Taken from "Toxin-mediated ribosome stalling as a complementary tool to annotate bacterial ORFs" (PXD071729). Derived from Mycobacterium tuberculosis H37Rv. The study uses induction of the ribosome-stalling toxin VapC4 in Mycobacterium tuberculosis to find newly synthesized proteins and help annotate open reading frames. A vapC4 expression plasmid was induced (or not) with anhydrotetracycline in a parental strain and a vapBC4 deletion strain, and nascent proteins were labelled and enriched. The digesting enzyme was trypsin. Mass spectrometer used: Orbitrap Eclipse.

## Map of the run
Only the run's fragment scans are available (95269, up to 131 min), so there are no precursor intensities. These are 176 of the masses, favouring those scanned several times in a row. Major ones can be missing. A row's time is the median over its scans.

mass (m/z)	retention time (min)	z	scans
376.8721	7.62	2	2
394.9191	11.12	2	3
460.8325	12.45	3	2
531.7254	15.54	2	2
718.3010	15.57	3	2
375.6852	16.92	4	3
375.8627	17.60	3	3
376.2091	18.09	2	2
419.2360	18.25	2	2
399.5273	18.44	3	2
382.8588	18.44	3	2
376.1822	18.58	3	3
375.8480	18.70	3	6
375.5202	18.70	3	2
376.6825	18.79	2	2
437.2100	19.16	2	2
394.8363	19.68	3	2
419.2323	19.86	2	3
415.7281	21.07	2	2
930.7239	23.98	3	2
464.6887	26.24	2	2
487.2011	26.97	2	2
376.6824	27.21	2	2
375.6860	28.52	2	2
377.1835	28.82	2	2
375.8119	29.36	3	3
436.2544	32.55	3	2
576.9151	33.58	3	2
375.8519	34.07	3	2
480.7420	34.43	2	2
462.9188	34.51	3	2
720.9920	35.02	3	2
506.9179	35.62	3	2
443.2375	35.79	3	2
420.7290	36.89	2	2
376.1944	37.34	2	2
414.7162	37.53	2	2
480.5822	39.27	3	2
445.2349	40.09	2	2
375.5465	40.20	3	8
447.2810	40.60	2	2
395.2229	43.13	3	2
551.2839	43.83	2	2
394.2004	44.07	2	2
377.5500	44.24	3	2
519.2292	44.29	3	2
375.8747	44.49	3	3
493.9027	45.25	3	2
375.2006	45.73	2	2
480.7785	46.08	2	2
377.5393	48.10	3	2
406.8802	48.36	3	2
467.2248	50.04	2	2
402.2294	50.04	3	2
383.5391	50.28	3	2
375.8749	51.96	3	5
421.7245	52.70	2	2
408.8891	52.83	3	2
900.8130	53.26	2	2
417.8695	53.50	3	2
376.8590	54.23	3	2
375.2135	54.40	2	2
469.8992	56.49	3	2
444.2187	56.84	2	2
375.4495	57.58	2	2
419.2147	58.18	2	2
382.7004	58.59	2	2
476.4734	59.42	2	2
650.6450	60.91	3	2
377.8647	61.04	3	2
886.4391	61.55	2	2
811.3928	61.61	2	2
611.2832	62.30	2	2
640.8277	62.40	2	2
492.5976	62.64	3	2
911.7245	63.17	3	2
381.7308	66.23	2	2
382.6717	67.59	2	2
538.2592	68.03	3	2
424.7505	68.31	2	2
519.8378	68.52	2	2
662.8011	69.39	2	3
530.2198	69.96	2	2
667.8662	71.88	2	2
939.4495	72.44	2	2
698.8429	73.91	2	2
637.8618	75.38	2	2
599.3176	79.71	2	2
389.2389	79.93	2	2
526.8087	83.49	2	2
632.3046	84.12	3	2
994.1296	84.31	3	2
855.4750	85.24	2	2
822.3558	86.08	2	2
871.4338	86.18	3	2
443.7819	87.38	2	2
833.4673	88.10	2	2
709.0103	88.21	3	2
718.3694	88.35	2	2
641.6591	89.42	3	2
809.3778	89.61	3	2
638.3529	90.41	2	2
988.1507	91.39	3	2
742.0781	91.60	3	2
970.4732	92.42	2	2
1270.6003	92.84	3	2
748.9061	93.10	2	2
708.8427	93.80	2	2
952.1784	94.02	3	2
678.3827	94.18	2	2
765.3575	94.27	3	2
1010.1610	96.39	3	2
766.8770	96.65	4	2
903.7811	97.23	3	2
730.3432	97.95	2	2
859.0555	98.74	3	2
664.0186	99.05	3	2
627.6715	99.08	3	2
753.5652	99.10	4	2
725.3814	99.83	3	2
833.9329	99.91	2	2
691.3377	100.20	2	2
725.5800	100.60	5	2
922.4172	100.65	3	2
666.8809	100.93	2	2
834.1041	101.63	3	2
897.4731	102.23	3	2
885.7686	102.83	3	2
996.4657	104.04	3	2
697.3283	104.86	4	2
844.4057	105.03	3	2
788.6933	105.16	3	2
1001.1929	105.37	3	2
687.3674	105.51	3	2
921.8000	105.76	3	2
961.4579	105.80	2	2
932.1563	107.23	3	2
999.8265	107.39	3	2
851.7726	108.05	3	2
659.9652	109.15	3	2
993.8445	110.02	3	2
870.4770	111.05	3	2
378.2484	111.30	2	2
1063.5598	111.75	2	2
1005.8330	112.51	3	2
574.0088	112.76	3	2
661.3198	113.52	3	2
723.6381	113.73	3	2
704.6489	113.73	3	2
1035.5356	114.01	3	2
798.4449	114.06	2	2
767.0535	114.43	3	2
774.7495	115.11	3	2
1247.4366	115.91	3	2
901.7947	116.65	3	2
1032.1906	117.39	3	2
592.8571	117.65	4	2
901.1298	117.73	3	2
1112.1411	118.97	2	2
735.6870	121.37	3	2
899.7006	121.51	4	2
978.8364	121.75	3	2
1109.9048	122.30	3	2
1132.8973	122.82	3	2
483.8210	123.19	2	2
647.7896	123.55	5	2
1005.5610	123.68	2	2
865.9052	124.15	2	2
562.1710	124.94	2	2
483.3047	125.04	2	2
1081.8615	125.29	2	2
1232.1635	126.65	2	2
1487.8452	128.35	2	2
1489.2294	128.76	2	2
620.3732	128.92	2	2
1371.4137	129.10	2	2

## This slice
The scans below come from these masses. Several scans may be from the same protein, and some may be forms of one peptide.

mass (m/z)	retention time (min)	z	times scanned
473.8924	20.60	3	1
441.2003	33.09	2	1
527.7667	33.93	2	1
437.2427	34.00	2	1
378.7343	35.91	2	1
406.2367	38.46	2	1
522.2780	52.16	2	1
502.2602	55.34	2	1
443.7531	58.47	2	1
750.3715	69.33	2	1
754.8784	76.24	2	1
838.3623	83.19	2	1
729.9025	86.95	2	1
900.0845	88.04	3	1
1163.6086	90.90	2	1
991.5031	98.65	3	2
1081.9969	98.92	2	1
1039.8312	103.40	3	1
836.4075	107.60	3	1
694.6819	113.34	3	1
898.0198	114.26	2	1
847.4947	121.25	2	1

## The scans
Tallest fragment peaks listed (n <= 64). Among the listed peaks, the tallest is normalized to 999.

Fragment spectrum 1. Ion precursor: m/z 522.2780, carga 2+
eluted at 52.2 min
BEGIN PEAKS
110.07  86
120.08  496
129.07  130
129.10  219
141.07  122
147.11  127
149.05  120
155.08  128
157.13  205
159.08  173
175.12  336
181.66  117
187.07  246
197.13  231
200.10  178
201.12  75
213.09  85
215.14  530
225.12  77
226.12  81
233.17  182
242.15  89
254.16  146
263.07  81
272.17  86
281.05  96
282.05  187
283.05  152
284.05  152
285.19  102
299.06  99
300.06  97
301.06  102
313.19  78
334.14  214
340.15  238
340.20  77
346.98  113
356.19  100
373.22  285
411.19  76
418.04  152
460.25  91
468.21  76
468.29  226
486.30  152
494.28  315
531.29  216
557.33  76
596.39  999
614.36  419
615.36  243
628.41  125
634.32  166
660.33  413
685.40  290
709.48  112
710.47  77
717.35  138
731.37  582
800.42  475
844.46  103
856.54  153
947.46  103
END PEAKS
Putative peptide: AGALAEAGLDR - 98%
Source protein: GTP 3',8-cyclase 2 (moaA2, P9WJS1)
Fragment ions:
129.07,b2
175.12,y1
200.10,b3
285.19,a4
313.19,b4
460.25,y4
531.29,y5
660.33,y6
731.37,y7
844.46,y8

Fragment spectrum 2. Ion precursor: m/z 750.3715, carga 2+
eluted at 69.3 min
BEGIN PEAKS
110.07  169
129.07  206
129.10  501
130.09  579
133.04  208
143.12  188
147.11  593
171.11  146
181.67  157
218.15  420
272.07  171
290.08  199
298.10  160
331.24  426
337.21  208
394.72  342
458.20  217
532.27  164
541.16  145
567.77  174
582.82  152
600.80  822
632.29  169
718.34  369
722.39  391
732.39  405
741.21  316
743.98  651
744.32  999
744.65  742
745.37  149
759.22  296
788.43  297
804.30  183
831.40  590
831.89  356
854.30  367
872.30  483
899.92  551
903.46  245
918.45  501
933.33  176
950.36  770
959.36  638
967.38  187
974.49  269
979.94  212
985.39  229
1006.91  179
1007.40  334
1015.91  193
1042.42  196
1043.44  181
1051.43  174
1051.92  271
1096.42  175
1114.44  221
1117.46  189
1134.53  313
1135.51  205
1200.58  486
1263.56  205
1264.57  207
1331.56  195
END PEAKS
Putative peptide: VAEPGQSLADDIER - 90%
Source protein: o-succinylbenzoate synthase (menC, P9WJP3)
Fragment ions:
143.12,a2
171.11,b2
532.27,y4
600.80,y11²⁺
718.34,y6
918.45,y8
1200.58,y11
Another precursor seems to contribute: EC[Carbamidomethyl]C[Carbamidomethyl]HGDLLEC[Carbamidomethyl]ADDRADLAK (3+, m/z 749.99): y1 147.11, y2 218.15, b2 290.08, y3 331.24, b6 759.22, y7 788.43, b7 872.30, y9 974.49, b8 985.39, y10 1134.53, y11 1263.56

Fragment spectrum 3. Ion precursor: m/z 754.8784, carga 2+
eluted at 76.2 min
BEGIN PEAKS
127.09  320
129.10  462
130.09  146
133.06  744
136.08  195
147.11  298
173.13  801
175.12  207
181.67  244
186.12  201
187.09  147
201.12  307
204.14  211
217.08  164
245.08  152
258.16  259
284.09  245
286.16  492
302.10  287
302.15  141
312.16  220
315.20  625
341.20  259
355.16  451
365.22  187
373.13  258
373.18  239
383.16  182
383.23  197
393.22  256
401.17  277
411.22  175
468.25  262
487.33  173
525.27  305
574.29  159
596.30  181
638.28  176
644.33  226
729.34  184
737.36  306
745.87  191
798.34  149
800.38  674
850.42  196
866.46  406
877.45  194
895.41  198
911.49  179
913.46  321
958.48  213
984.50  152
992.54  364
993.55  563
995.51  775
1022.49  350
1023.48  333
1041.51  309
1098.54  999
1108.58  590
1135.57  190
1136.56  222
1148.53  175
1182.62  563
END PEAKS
Putative peptide: [Gln->pyro-Glu]-QVTVGGAIAC[Carbamidomethyl]DIHGK - 99%
Source protein: Decaprenylphosphoryl-beta-D-ribose oxidase (dprE1, P9WJF1)
Fragment ions:
129.10,y1-H2O
130.09,y1-NH3
147.11,y1
186.12,y2-H2O
204.14,y2
312.16,b3
341.20,y3
383.23,a4
393.22,b4-H2O
411.22,b4
468.25,b5
525.27,b6
596.30,b7
729.34,y6
745.87,precursor-H2O²⁺
800.38,y7
913.46,y8
984.50,y9
1041.51,y10
1098.54,y11

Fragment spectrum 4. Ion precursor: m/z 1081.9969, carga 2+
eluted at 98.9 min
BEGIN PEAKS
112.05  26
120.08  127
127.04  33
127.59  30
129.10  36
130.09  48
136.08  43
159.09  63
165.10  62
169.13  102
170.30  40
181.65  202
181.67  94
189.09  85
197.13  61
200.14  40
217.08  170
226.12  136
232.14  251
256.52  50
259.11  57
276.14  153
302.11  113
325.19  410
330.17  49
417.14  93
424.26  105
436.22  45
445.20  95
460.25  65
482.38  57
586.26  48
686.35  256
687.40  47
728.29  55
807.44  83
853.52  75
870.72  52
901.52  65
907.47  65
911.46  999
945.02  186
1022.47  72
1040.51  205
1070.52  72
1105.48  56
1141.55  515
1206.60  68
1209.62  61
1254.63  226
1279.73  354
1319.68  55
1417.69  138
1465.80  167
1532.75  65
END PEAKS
Putative peptide: SEIDWDYLTEPQPELDGR - 99%
Source protein: Uncharacterized GMC-type oxidoreductase Rv1279 (Rv1279, P9WMV5)
Fragment ions:
136.08,imm(Y)
159.09,imm(W)
189.09,a2
217.08,b2
226.12,int(PQ)
232.14,y2
302.11,int(DW)
330.17,b3
417.14,int(DWD)
445.20,b4
460.25,y4
686.35,y6
728.29,b6-H2O
911.46,y8
1040.51,y9
1105.48,b9-H2O
1141.55,y10
1254.63,y11
1417.69,y12

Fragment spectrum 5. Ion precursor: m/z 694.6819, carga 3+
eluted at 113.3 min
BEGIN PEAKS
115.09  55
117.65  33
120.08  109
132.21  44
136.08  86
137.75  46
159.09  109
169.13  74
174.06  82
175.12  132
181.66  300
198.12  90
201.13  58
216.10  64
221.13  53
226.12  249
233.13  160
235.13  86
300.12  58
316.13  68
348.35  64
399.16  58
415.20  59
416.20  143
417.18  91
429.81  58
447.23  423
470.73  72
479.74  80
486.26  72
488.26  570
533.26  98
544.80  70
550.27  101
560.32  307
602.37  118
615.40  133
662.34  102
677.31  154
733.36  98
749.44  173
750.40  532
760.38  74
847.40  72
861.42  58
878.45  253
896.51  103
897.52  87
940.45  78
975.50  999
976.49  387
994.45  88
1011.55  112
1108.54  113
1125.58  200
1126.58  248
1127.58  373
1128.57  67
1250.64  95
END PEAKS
Putative peptide: WETFLTSELPQW[Trp->Kynurenin]LSANR - 90%
Source protein: Diacylglycerol acyltransferase/mycolyltransferase Ag85B (fbpB, P9WQP1)
Fragment ions:
120.08,imm(F)
159.09,imm(W)
175.12,y1
198.12,int(PQ-CO)
201.13,int(LS)
226.12,int(PQ)
316.13,b2
399.16,b3-H2O
416.20,int(PQW[Trp->Kynurenin])
417.18,b3
447.23,y4
479.74,y8-NH3²⁺
488.26,y8²⁺
544.80,y9²⁺
560.32,y5
733.36,y6-NH3
847.40,b7-H2O
861.42,y7-NH3
878.45,y7
975.50,y8
994.45,b8

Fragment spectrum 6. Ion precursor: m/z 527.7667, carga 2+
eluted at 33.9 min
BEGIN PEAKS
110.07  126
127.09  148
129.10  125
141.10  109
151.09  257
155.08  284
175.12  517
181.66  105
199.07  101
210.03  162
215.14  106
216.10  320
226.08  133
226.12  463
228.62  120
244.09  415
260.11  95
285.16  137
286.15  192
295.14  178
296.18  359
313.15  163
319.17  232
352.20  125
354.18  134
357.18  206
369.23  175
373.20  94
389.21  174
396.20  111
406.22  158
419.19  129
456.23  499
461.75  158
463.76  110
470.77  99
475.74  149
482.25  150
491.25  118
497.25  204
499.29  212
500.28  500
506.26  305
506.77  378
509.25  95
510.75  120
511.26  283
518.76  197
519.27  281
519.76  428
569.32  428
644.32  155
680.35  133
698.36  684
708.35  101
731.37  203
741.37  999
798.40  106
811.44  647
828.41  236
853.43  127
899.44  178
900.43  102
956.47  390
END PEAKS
Putative peptide: NELELHSGR - 99%
Source protein: DUF7159 domain-containing protein (Rv1887, O07745)
Fragment ions:
110.07,imm(H)
175.12,y1
216.10,a2
226.08,b2-H2O
228.62,y4²⁺
244.09,b2
285.16,y5²⁺
319.17,y3
357.18,b3
406.22,y7²⁺
456.23,y4
461.75,y8-H2O²⁺
518.76,precursor-H2O²⁺
569.32,y5
680.35,y6-H2O
698.36,y6
811.44,y7

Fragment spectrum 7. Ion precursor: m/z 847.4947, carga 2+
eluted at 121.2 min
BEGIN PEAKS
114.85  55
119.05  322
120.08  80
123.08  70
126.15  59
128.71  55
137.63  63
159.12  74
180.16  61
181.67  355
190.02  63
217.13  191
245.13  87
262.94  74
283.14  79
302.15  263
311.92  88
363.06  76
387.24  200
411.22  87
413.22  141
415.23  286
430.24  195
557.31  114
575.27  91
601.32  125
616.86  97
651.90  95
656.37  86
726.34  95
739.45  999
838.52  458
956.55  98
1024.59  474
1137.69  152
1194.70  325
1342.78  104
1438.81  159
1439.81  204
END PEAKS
Putative peptide: AALPFGLWVPVLPGTR - 90%
Source protein: Decaprenylphosphoryl-beta-D-ribose oxidase (dprE1, P9WJF1)
Fragment ions:
120.08,imm(F)
217.13,int(PF-CO)
245.13,int(PF)
302.15,int(PFG)
413.22,y4-NH3
415.23,int(LPFG)
430.24,y4
557.31,b6
739.45,y7
838.52,y8
1024.59,y9
1137.69,y10
1194.70,y11
1438.81,y13
1439.81,y13 13C

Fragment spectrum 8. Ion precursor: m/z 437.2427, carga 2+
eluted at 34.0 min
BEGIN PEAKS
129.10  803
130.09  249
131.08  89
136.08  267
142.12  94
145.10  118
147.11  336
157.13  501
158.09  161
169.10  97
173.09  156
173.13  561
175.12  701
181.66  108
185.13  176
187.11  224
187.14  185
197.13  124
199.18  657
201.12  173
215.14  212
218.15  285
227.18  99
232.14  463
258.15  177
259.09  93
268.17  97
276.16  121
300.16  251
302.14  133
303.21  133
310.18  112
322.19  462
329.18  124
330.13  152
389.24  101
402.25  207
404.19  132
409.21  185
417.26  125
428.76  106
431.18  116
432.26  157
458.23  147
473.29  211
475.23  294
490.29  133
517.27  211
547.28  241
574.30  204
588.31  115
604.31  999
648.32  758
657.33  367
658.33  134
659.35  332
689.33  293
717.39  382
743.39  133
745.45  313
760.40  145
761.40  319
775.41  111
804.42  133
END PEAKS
Putative peptide: LTADGQIR - 95%
Source protein: GTP 3',8-cyclase 2 (moaA2, P9WJS1)
Fragment ions:
158.09,y1-NH3
175.12,y1
187.14,a2
197.13,b2-H2O
215.14,b2
268.17,b3-H2O
458.23,b5
473.29,y4
588.31,y5
659.35,y6
760.40,y7
Another precursor seems to contribute: ASLSDQVR (2+, m/z 438.23): y3 402.25, y4 517.27, y5 604.31, y6 717.39, y7 804.42

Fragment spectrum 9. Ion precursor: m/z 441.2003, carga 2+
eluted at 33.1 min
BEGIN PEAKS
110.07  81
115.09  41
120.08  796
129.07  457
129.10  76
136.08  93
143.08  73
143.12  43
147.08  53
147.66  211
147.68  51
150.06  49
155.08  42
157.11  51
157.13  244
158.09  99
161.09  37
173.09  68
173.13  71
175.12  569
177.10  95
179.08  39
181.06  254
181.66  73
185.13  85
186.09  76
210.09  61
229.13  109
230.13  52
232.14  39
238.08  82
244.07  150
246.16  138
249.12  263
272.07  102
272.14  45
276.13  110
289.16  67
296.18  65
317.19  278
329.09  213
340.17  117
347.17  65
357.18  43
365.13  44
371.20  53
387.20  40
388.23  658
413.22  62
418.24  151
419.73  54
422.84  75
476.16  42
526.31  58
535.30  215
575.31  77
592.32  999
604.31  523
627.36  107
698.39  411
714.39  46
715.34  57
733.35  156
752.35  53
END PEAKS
Putative peptide: EC[Carbamidomethyl]GFAAAR - 99%
Source protein: Uncharacterized GMC-type oxidoreductase Rv1279 (Rv1279, P9WMV5)
Fragment ions:
115.09,int(AA-CO)
120.08,imm(F)
143.08,int(AA)
157.11,y1-H2O
158.09,y1-NH3
175.12,y1
229.13,y2-NH3
246.16,y2
272.07,b2-H2O
276.13,int(GFA)
317.19,y3
329.09,b3-H2O
347.17,int(GFAA)
365.13,int(C[Carbamidomethyl]GF)
371.20,y4-NH3
388.23,y4
476.16,b4-H2O
535.30,y5
592.32,y6
752.35,y7

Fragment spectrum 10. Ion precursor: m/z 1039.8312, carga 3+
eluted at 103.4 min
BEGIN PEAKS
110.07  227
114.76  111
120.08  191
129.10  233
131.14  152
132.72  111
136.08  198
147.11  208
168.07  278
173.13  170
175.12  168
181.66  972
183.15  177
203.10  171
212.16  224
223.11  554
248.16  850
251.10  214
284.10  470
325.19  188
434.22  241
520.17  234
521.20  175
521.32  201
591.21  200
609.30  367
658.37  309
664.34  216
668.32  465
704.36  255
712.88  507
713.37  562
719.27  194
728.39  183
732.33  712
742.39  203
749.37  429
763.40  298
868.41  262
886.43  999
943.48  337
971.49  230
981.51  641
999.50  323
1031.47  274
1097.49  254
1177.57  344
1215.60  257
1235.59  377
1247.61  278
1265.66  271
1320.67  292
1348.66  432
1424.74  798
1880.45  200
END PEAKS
Putative peptide: SYGDNAQNGGGLVIDMTPLNTIHSIDADTK - 90%
Source protein: Decaprenylphosphoryl-beta-D-ribose oxidase (dprE1, P9WJF1)
Fragment ions:
110.07,imm(H)
129.10,y1-H2O
136.08,imm(Y)
147.11,y1
223.11,a2
248.16,y2
251.10,b2
325.19,int(PLN)
434.22,y4
520.17,b5-NH3
591.21,b6-NH3
664.34,y12²⁺
704.36,y13-NH3²⁺
712.88,y13²⁺
719.27,b7-NH3
749.37,y7
763.40,y14²⁺
868.41,y8-H2O
886.43,y8
981.51,y9-H2O
999.50,y9
1424.74,y13

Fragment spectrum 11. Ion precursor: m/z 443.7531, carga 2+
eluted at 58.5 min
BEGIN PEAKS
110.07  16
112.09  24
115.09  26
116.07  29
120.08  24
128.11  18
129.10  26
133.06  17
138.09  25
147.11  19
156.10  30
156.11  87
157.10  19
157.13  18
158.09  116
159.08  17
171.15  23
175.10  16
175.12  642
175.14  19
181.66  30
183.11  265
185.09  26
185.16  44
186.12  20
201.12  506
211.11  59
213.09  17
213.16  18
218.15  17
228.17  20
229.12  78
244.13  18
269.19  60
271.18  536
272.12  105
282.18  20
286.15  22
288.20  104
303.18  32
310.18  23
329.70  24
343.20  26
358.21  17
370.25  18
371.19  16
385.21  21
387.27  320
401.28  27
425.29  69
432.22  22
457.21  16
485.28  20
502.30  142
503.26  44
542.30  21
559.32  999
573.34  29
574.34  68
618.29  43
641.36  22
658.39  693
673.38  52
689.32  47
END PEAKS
Putative peptide: EVVGDVLR - 99%
Source protein: Transcriptional regulator ClgR (clgR, P9WMH7)
Fragment ions:
112.09,imm(R-NH3)
129.10,int(VG-CO)
157.10,int(VG)
158.09,y1-NH3
175.12,y1
185.16,int(VL-CO)
201.12,a2
211.11,b2-H2O
213.16,int(VL)
229.12,b2
271.18,y2-NH3
272.12,int(VGD)
288.20,y2
310.18,b3-H2O
329.70,y6²⁺
370.25,y3-NH3
371.19,int(VVGD)
385.21,b4
387.27,y3
502.30,y4
542.30,y5-NH3
559.32,y5
641.36,y6-NH3
658.39,y6
Another precursor seems to contribute: NVQDAIADAEQR (3+, m/z 443.88): y2 303.18, y3 432.22, b4 457.21, y4 503.26, y5 618.29, y6 689.32

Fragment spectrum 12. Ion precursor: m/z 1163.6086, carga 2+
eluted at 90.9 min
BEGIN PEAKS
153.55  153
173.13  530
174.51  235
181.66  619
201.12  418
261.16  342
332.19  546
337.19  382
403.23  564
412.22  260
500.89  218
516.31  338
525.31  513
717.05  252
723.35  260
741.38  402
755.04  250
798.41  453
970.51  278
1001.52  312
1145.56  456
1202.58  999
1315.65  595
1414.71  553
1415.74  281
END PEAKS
Putative peptide: unknown
Part of the spectrum fits: TVADPGSLGIVLGGSGNGEQIAANK (2+, m/z 1163.11): b2 201.12, y2 261.16, y3 332.19, y4 403.23, y5 516.31, b8 741.38, y13 1202.58

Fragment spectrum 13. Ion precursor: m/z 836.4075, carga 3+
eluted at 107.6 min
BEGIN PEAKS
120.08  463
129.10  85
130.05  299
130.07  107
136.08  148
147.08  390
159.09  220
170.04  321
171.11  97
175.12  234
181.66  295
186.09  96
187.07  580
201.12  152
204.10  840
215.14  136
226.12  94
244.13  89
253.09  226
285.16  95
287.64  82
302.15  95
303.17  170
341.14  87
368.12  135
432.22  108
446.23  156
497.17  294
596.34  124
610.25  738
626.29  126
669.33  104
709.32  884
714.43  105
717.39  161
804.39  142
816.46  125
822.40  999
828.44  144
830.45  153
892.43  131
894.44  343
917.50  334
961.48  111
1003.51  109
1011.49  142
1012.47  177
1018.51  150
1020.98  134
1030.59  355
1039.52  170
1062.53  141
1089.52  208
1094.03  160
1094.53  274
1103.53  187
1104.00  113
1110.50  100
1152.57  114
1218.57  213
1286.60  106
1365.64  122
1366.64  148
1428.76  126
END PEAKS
Putative peptide: DHDELVLPVGQELEHATSSFVGQ - 90%
Source protein: ESX-5 secretion system protein EccE5 (eccE5, P9WJE3)
Fragment ions:
120.08,imm(F)
130.05,y1-NH3
147.08,y1
186.09,y2-H2O
187.07,y2-NH3
204.10,y2
253.09,b2
285.16,y3-H2O
303.17,y3
368.12,b3
497.17,b4
610.25,b5
709.32,b6
804.39,b7-H2O
822.40,b7
1018.51,b9
1020.98,b19-NH3²⁺
1094.03,b20-H2O²⁺
1094.53,b20-NH3²⁺
1152.57,b21²⁺
1286.60,y12-H2O

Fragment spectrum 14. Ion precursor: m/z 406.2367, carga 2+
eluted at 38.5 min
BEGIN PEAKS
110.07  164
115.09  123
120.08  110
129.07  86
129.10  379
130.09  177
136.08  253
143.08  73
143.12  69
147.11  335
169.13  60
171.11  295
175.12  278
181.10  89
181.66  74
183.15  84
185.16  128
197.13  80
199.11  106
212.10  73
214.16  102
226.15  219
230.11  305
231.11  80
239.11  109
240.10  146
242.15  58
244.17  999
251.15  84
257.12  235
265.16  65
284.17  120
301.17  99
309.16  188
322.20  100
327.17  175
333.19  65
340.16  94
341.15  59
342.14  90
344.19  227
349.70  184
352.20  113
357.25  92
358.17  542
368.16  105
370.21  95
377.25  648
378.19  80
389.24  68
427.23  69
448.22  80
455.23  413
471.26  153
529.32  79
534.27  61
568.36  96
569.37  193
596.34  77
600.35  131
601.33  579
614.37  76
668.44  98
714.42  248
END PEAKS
Putative peptide: PTQQIPK - 99%
Source protein: Diacylglycerol acyltransferase/mycolyltransferase Ag85B (fbpB, P9WQP1)
Fragment ions:
129.10,y1-H2O
130.09,y1-NH3
147.11,y1
171.11,a2
181.10,b2-H2O
199.11,b2
226.15,y2-H2O
244.17,y2
309.16,b3-H2O
327.17,b3
340.16,int(TQQ-H2O)
357.25,y3
358.17,int(TQQ)
370.21,int(QQI)
427.23,a4
455.23,b4
471.26,int(TQQI)
596.34,y5-NH3
714.42,y6

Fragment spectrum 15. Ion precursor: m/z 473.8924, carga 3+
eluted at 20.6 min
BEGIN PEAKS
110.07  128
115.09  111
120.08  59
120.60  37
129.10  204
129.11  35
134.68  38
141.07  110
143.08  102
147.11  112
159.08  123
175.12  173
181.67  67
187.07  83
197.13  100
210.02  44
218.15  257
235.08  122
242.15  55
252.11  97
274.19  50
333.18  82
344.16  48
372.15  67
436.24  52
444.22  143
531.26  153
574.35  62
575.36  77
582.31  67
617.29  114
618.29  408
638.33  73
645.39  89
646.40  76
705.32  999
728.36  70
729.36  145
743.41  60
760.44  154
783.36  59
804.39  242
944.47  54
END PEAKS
Putative peptide: NHHSAGSFGNHVR - 90%
Source protein: Decaprenylphosphoryl-beta-D-ribose oxidase (dprE1, P9WJF1)
Fragment ions:
110.07,imm(H)
120.08,imm(F)
175.12,y1
235.08,b2-NH3
252.11,b2
274.19,y2
582.31,y5
944.47,y9
Another precursor seems to contribute: GENALKDAK (2+, m/z 473.25): y1 147.11, b2 187.07, y2 218.15, y3 333.18, b4 372.15, y5 574.35, b7 728.36

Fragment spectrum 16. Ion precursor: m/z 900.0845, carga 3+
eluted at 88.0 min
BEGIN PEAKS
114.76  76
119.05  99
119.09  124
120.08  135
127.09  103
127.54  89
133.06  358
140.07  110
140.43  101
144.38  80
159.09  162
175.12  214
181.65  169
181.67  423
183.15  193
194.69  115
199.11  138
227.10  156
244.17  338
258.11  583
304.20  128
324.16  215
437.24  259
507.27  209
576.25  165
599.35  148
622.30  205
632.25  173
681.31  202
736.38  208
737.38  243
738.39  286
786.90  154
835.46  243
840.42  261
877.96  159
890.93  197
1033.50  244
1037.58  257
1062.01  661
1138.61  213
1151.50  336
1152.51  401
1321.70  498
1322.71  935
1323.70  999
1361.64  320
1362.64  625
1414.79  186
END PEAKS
Putative peptide: AADMWGPSSDPAWERNDPTQQIPK picked at isotope +1 - 60%
Source protein: Diacylglycerol acyltransferase/mycolyltransferase Ag85B (fbpB, P9WQP1), if the peptide is right
Fragment ions:
159.09,imm(W)
244.17,y2
258.11,b3
632.25,b6
840.42,y14²⁺
1033.50,y18²⁺
1062.01,y19²⁺

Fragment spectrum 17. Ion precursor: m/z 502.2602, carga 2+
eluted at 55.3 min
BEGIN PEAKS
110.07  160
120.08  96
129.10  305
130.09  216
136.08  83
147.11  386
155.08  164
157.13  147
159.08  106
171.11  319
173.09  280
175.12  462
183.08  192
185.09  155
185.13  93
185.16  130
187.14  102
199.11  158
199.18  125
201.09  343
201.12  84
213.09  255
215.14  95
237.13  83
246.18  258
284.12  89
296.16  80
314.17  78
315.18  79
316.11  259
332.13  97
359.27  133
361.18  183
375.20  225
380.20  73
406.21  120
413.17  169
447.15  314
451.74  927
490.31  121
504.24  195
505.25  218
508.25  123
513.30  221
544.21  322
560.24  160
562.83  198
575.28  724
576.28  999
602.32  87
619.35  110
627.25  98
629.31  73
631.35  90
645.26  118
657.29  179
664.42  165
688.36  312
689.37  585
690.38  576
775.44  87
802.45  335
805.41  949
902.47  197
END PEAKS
Putative peptide: TPDAEMIVK - 99%
Source protein: Decaprenylphosphoryl-beta-D-ribose oxidase (dprE1, P9WJF1)
Fragment ions:
129.10,y1-H2O
130.09,y1-NH3
147.11,y1
171.11,a2
199.11,b2
246.18,y2
284.12,int(PDA)
316.11,int(DAE)
332.13,int(AEM)
359.27,y3
413.17,int(PDAE)
447.15,int(DAEM)
451.74,y8²⁺
490.31,y4
544.21,int(PDAEM)
602.32,y5-NH3
619.35,y5
627.25,b6-H2O
645.26,b6
657.29,int(PDAEMI)
690.38,y6
805.41,y7
902.47,y8
Another precursor seems to contribute: EALLAEAER (2+, m/z 501.27): y1 175.12, b2 201.09, b3 314.17, y3 375.20, y4 504.24, y5 575.28, y6 688.36

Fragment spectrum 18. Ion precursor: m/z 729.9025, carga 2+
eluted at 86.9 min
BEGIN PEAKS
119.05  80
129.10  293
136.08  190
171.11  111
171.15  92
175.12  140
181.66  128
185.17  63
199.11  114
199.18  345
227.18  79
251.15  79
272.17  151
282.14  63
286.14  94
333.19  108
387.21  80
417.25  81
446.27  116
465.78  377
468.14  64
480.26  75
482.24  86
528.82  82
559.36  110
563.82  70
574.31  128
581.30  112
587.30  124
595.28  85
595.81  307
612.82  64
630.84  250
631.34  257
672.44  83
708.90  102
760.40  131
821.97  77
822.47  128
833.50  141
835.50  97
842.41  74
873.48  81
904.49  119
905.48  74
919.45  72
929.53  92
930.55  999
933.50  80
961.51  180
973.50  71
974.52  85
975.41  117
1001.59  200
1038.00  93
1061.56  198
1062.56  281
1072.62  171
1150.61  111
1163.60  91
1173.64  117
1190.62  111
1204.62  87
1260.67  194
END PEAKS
Putative peptide: VVPTTGPLVDTFGR - 99%
Source protein: GTP 3',8-cyclase 2 (moaA2, P9WJS1)
Fragment ions:
171.15,a2
175.12,y1
480.26,y4
595.28,y5
630.84,y12²⁺
631.34,y12²⁺ 13C
904.49,y8
961.51,y9
1062.56,y10
1163.60,y11
1260.67,y12
Another precursor seems to contribute: IIC[Carbamidomethyl]AVEENSTAAPPLTHIPR (3+, m/z 730.38): b2 227.18, y2 272.17, b3 387.21, y7 833.50, y8 930.55, y9 1001.59, y10 1072.62

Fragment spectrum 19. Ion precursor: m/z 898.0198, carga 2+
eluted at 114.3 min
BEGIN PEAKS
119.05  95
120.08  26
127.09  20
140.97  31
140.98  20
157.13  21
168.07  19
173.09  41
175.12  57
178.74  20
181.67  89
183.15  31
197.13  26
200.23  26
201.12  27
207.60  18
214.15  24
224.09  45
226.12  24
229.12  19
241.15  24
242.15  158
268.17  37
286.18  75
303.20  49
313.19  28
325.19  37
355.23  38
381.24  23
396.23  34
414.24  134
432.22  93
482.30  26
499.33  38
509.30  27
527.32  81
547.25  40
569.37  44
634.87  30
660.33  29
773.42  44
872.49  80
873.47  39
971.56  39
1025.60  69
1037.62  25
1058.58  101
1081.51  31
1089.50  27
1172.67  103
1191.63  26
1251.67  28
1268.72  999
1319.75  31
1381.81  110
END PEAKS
Putative peptide: TALQLPLSVVLIDAGER - 99%
Source protein: Transcriptional regulator ClgR (clgR, P9WMH7)
Fragment ions:
173.09,b2
175.12,y1
201.12,int(LS)
214.15,int(LQ-CO)
229.12,int(ID)
242.15,int(LQ)
268.17,b3-H2O
286.18,b3
313.19,int(ALQ)
355.23,int(LQL)
396.23,b4-H2O
414.24,b4
432.22,y4
499.33,a5
509.30,b5-H2O
527.32,b5
547.25,y5
634.87,y12²⁺
660.33,y6
773.42,y7
872.49,y8
971.56,y9
1058.58,y10
1268.72,y12
1381.81,y13

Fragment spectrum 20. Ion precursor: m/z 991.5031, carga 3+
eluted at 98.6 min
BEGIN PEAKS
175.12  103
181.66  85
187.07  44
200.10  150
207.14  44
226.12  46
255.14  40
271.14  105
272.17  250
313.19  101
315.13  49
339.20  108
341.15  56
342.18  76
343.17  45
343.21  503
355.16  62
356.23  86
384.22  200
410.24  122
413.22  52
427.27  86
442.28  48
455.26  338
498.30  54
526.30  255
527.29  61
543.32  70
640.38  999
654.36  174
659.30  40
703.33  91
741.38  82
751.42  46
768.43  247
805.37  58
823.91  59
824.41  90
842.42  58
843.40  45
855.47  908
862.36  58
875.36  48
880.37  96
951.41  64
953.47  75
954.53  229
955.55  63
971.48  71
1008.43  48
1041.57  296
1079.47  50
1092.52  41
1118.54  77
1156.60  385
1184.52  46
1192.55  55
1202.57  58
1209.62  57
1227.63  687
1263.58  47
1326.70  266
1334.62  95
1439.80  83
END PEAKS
Putative peptide: GAALAAAQSTEFTDAQLVADSVSQPTVAPR - 99%
Source protein: DUF7159 domain-containing protein (Rv1887, O07745)
Fragment ions:
175.12,y1
187.07,int(DA)
200.10,b3
226.12,int(QP)
255.14,y2-NH3
271.14,int(AAQ)
272.17,y2
313.19,b4
315.13,int(DAQ)
342.18,int(AAAQ)
343.21,y3
356.23,a5
384.22,b5
427.27,a6
455.26,b6
498.30,a7
526.30,b7
543.32,y5
640.38,y6
654.36,b8
741.38,b9
751.42,y7-NH3
768.43,y7
855.47,y8
953.47,b11-H2O
954.53,y9
971.48,b11
1041.57,y10
1118.54,b12
1156.60,y11
1202.57,b13-NH3
1209.62,y12-H2O
1227.63,y12
1326.70,y13
1334.62,b14
1439.80,y14

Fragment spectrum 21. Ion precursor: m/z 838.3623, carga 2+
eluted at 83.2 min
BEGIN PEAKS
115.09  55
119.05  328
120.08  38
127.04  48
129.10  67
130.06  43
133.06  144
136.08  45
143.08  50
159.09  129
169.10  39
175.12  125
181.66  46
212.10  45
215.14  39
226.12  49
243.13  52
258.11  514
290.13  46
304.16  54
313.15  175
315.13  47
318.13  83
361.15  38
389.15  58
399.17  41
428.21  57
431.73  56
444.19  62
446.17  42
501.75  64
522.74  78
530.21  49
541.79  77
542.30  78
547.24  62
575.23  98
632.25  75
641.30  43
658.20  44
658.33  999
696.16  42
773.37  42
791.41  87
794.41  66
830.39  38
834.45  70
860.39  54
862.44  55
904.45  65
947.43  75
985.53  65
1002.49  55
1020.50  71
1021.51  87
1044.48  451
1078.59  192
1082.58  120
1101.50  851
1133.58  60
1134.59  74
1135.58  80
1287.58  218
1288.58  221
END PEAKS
Putative peptide: AADMWGPSSDPAWER - 99%
Source protein: Diacylglycerol acyltransferase/mycolyltransferase Ag85B (fbpB, P9WQP1)
Fragment ions:
115.09,a2
143.08,b2
159.09,imm(W)
169.10,int(PA)
175.12,y1
258.11,b3
290.13,int(MW-CO)
304.16,y2
318.13,int(MW)
361.15,a4
389.15,b4
522.74,y9²⁺
547.24,a5
575.23,b5
632.25,b6
641.30,y5-NH3
658.33,y5
773.37,y6
860.39,y7
947.43,y8
1044.48,y9
1101.50,y10
1287.58,y11
1288.58,y11 13C

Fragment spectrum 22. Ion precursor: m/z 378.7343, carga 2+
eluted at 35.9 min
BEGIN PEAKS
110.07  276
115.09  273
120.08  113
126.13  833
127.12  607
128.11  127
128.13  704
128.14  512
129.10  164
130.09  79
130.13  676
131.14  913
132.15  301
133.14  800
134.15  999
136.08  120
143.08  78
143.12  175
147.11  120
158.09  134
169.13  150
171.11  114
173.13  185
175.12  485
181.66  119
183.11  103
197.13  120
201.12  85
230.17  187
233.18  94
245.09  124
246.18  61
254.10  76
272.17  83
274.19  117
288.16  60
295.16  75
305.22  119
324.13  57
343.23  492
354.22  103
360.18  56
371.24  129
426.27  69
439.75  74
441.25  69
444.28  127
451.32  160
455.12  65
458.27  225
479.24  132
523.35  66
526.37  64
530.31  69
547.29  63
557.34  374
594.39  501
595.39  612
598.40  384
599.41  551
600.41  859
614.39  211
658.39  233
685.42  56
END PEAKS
Putative peptide: AAGLTPVK - 90%
Source protein: GTP 3',8-cyclase 2 (moaA2, P9WJS1)
Fragment ions:
115.09,a2
129.10,y1-H2O
130.09,y1-NH3
143.08,b2
147.11,y1
246.18,y2
343.23,y3
426.27,y4-H2O
444.28,y4
614.39,y6
685.42,y7
Another precursor seems to contribute: VTVSPVR (2+, m/z 379.23): y1 175.12, b2 201.12, y2 274.19, y3 371.24, y4 458.27, y5 557.34, y6 658.39

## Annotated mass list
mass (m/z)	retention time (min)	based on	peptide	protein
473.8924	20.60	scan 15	NHHSAGSFGNHVR	dprE1
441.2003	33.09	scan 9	EC[Carbamidomethyl]GFAAAR	Rv1279
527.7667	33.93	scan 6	NELELHSGR	DUF7159 domain-containing protein (O07745)
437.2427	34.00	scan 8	LTADGQIR	moaA2
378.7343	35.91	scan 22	AAGLTPVK	moaA2
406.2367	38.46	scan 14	PTQQIPK	fbpB
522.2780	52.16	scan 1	AGALAEAGLDR	moaA2
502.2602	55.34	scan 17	TPDAEMIVK	dprE1
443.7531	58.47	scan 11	EVVGDVLR	clgR
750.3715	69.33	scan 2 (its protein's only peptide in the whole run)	VAEPGQSLADDIER	menC (rests on one peptide)
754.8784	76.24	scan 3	[Gln->pyro-Glu]-QVTVGGAIAC[Carbamidomethyl]DIHGK	dprE1
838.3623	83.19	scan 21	AADMWGPSSDPAWER	fbpB
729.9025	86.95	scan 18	VVPTTGPLVDTFGR	moaA2
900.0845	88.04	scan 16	AADMWGPSSDPAWERNDPTQQIPK picked at isotope +1 (uncertain)	fbpB, if the peptide is right
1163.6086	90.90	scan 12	unassigned	-
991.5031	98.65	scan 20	GAALAAAQSTEFTDAQLVADSVSQPTVAPR	DUF7159 domain-containing protein (O07745)
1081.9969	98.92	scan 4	SEIDWDYLTEPQPELDGR	Rv1279
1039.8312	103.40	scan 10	SYGDNAQNGGGLVIDMTPLNTIHSIDADTK	dprE1
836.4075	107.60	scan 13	DHDELVLPVGQELEHATSSFVGQ	eccE5
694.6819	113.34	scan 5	WETFLTSELPQW[Trp->Kynurenin]LSANR	fbpB
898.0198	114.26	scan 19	TALQLPLSVVLIDAGER	clgR
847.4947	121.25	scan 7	AALPFGLWVPVLPGTR	dprE1

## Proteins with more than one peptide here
- Scans 1, 8, 18 and 22: 4 peptides of GTP 3',8-cyclase 2 (moaA2, P9WJS1). These scans cover residues 23-36, 134-144, 178-185 and 295-302 of its 360 residues.
- Scans 3, 7, 10, 15 and 17: 5 peptides of Decaprenylphosphoryl-beta-D-ribose oxidase (dprE1, P9WJF1). These scans cover residues 29-37, 59-88 and 104-147 of its 461 residues.
- Scans 4 and 9: 2 peptides of Uncharacterized GMC-type oxidoreductase Rv1279 (Rv1279, P9WMV5). These scans cover residues 57-74 and 168-175 of its 528 residues.
- Scans 5, 14 and 21: 3 peptides of Diacylglycerol acyltransferase/mycolyltransferase Ag85B (fbpB, P9WQP1). These scans cover residues 137-153, 216-230 and 233-239 of its 325 residues. Scan 16 may belong here too.
- Scans 6 and 20: 2 peptides of DUF7159 domain-containing protein (Rv1887, O07745). These scans cover residues 32-40 and 215-244 of its 380 residues.
- Scans 11 and 19: 2 peptides of Transcriptional regulator ClgR (clgR, P9WMH7). These scans cover residues 7-14 and 58-74 of its 112 residues.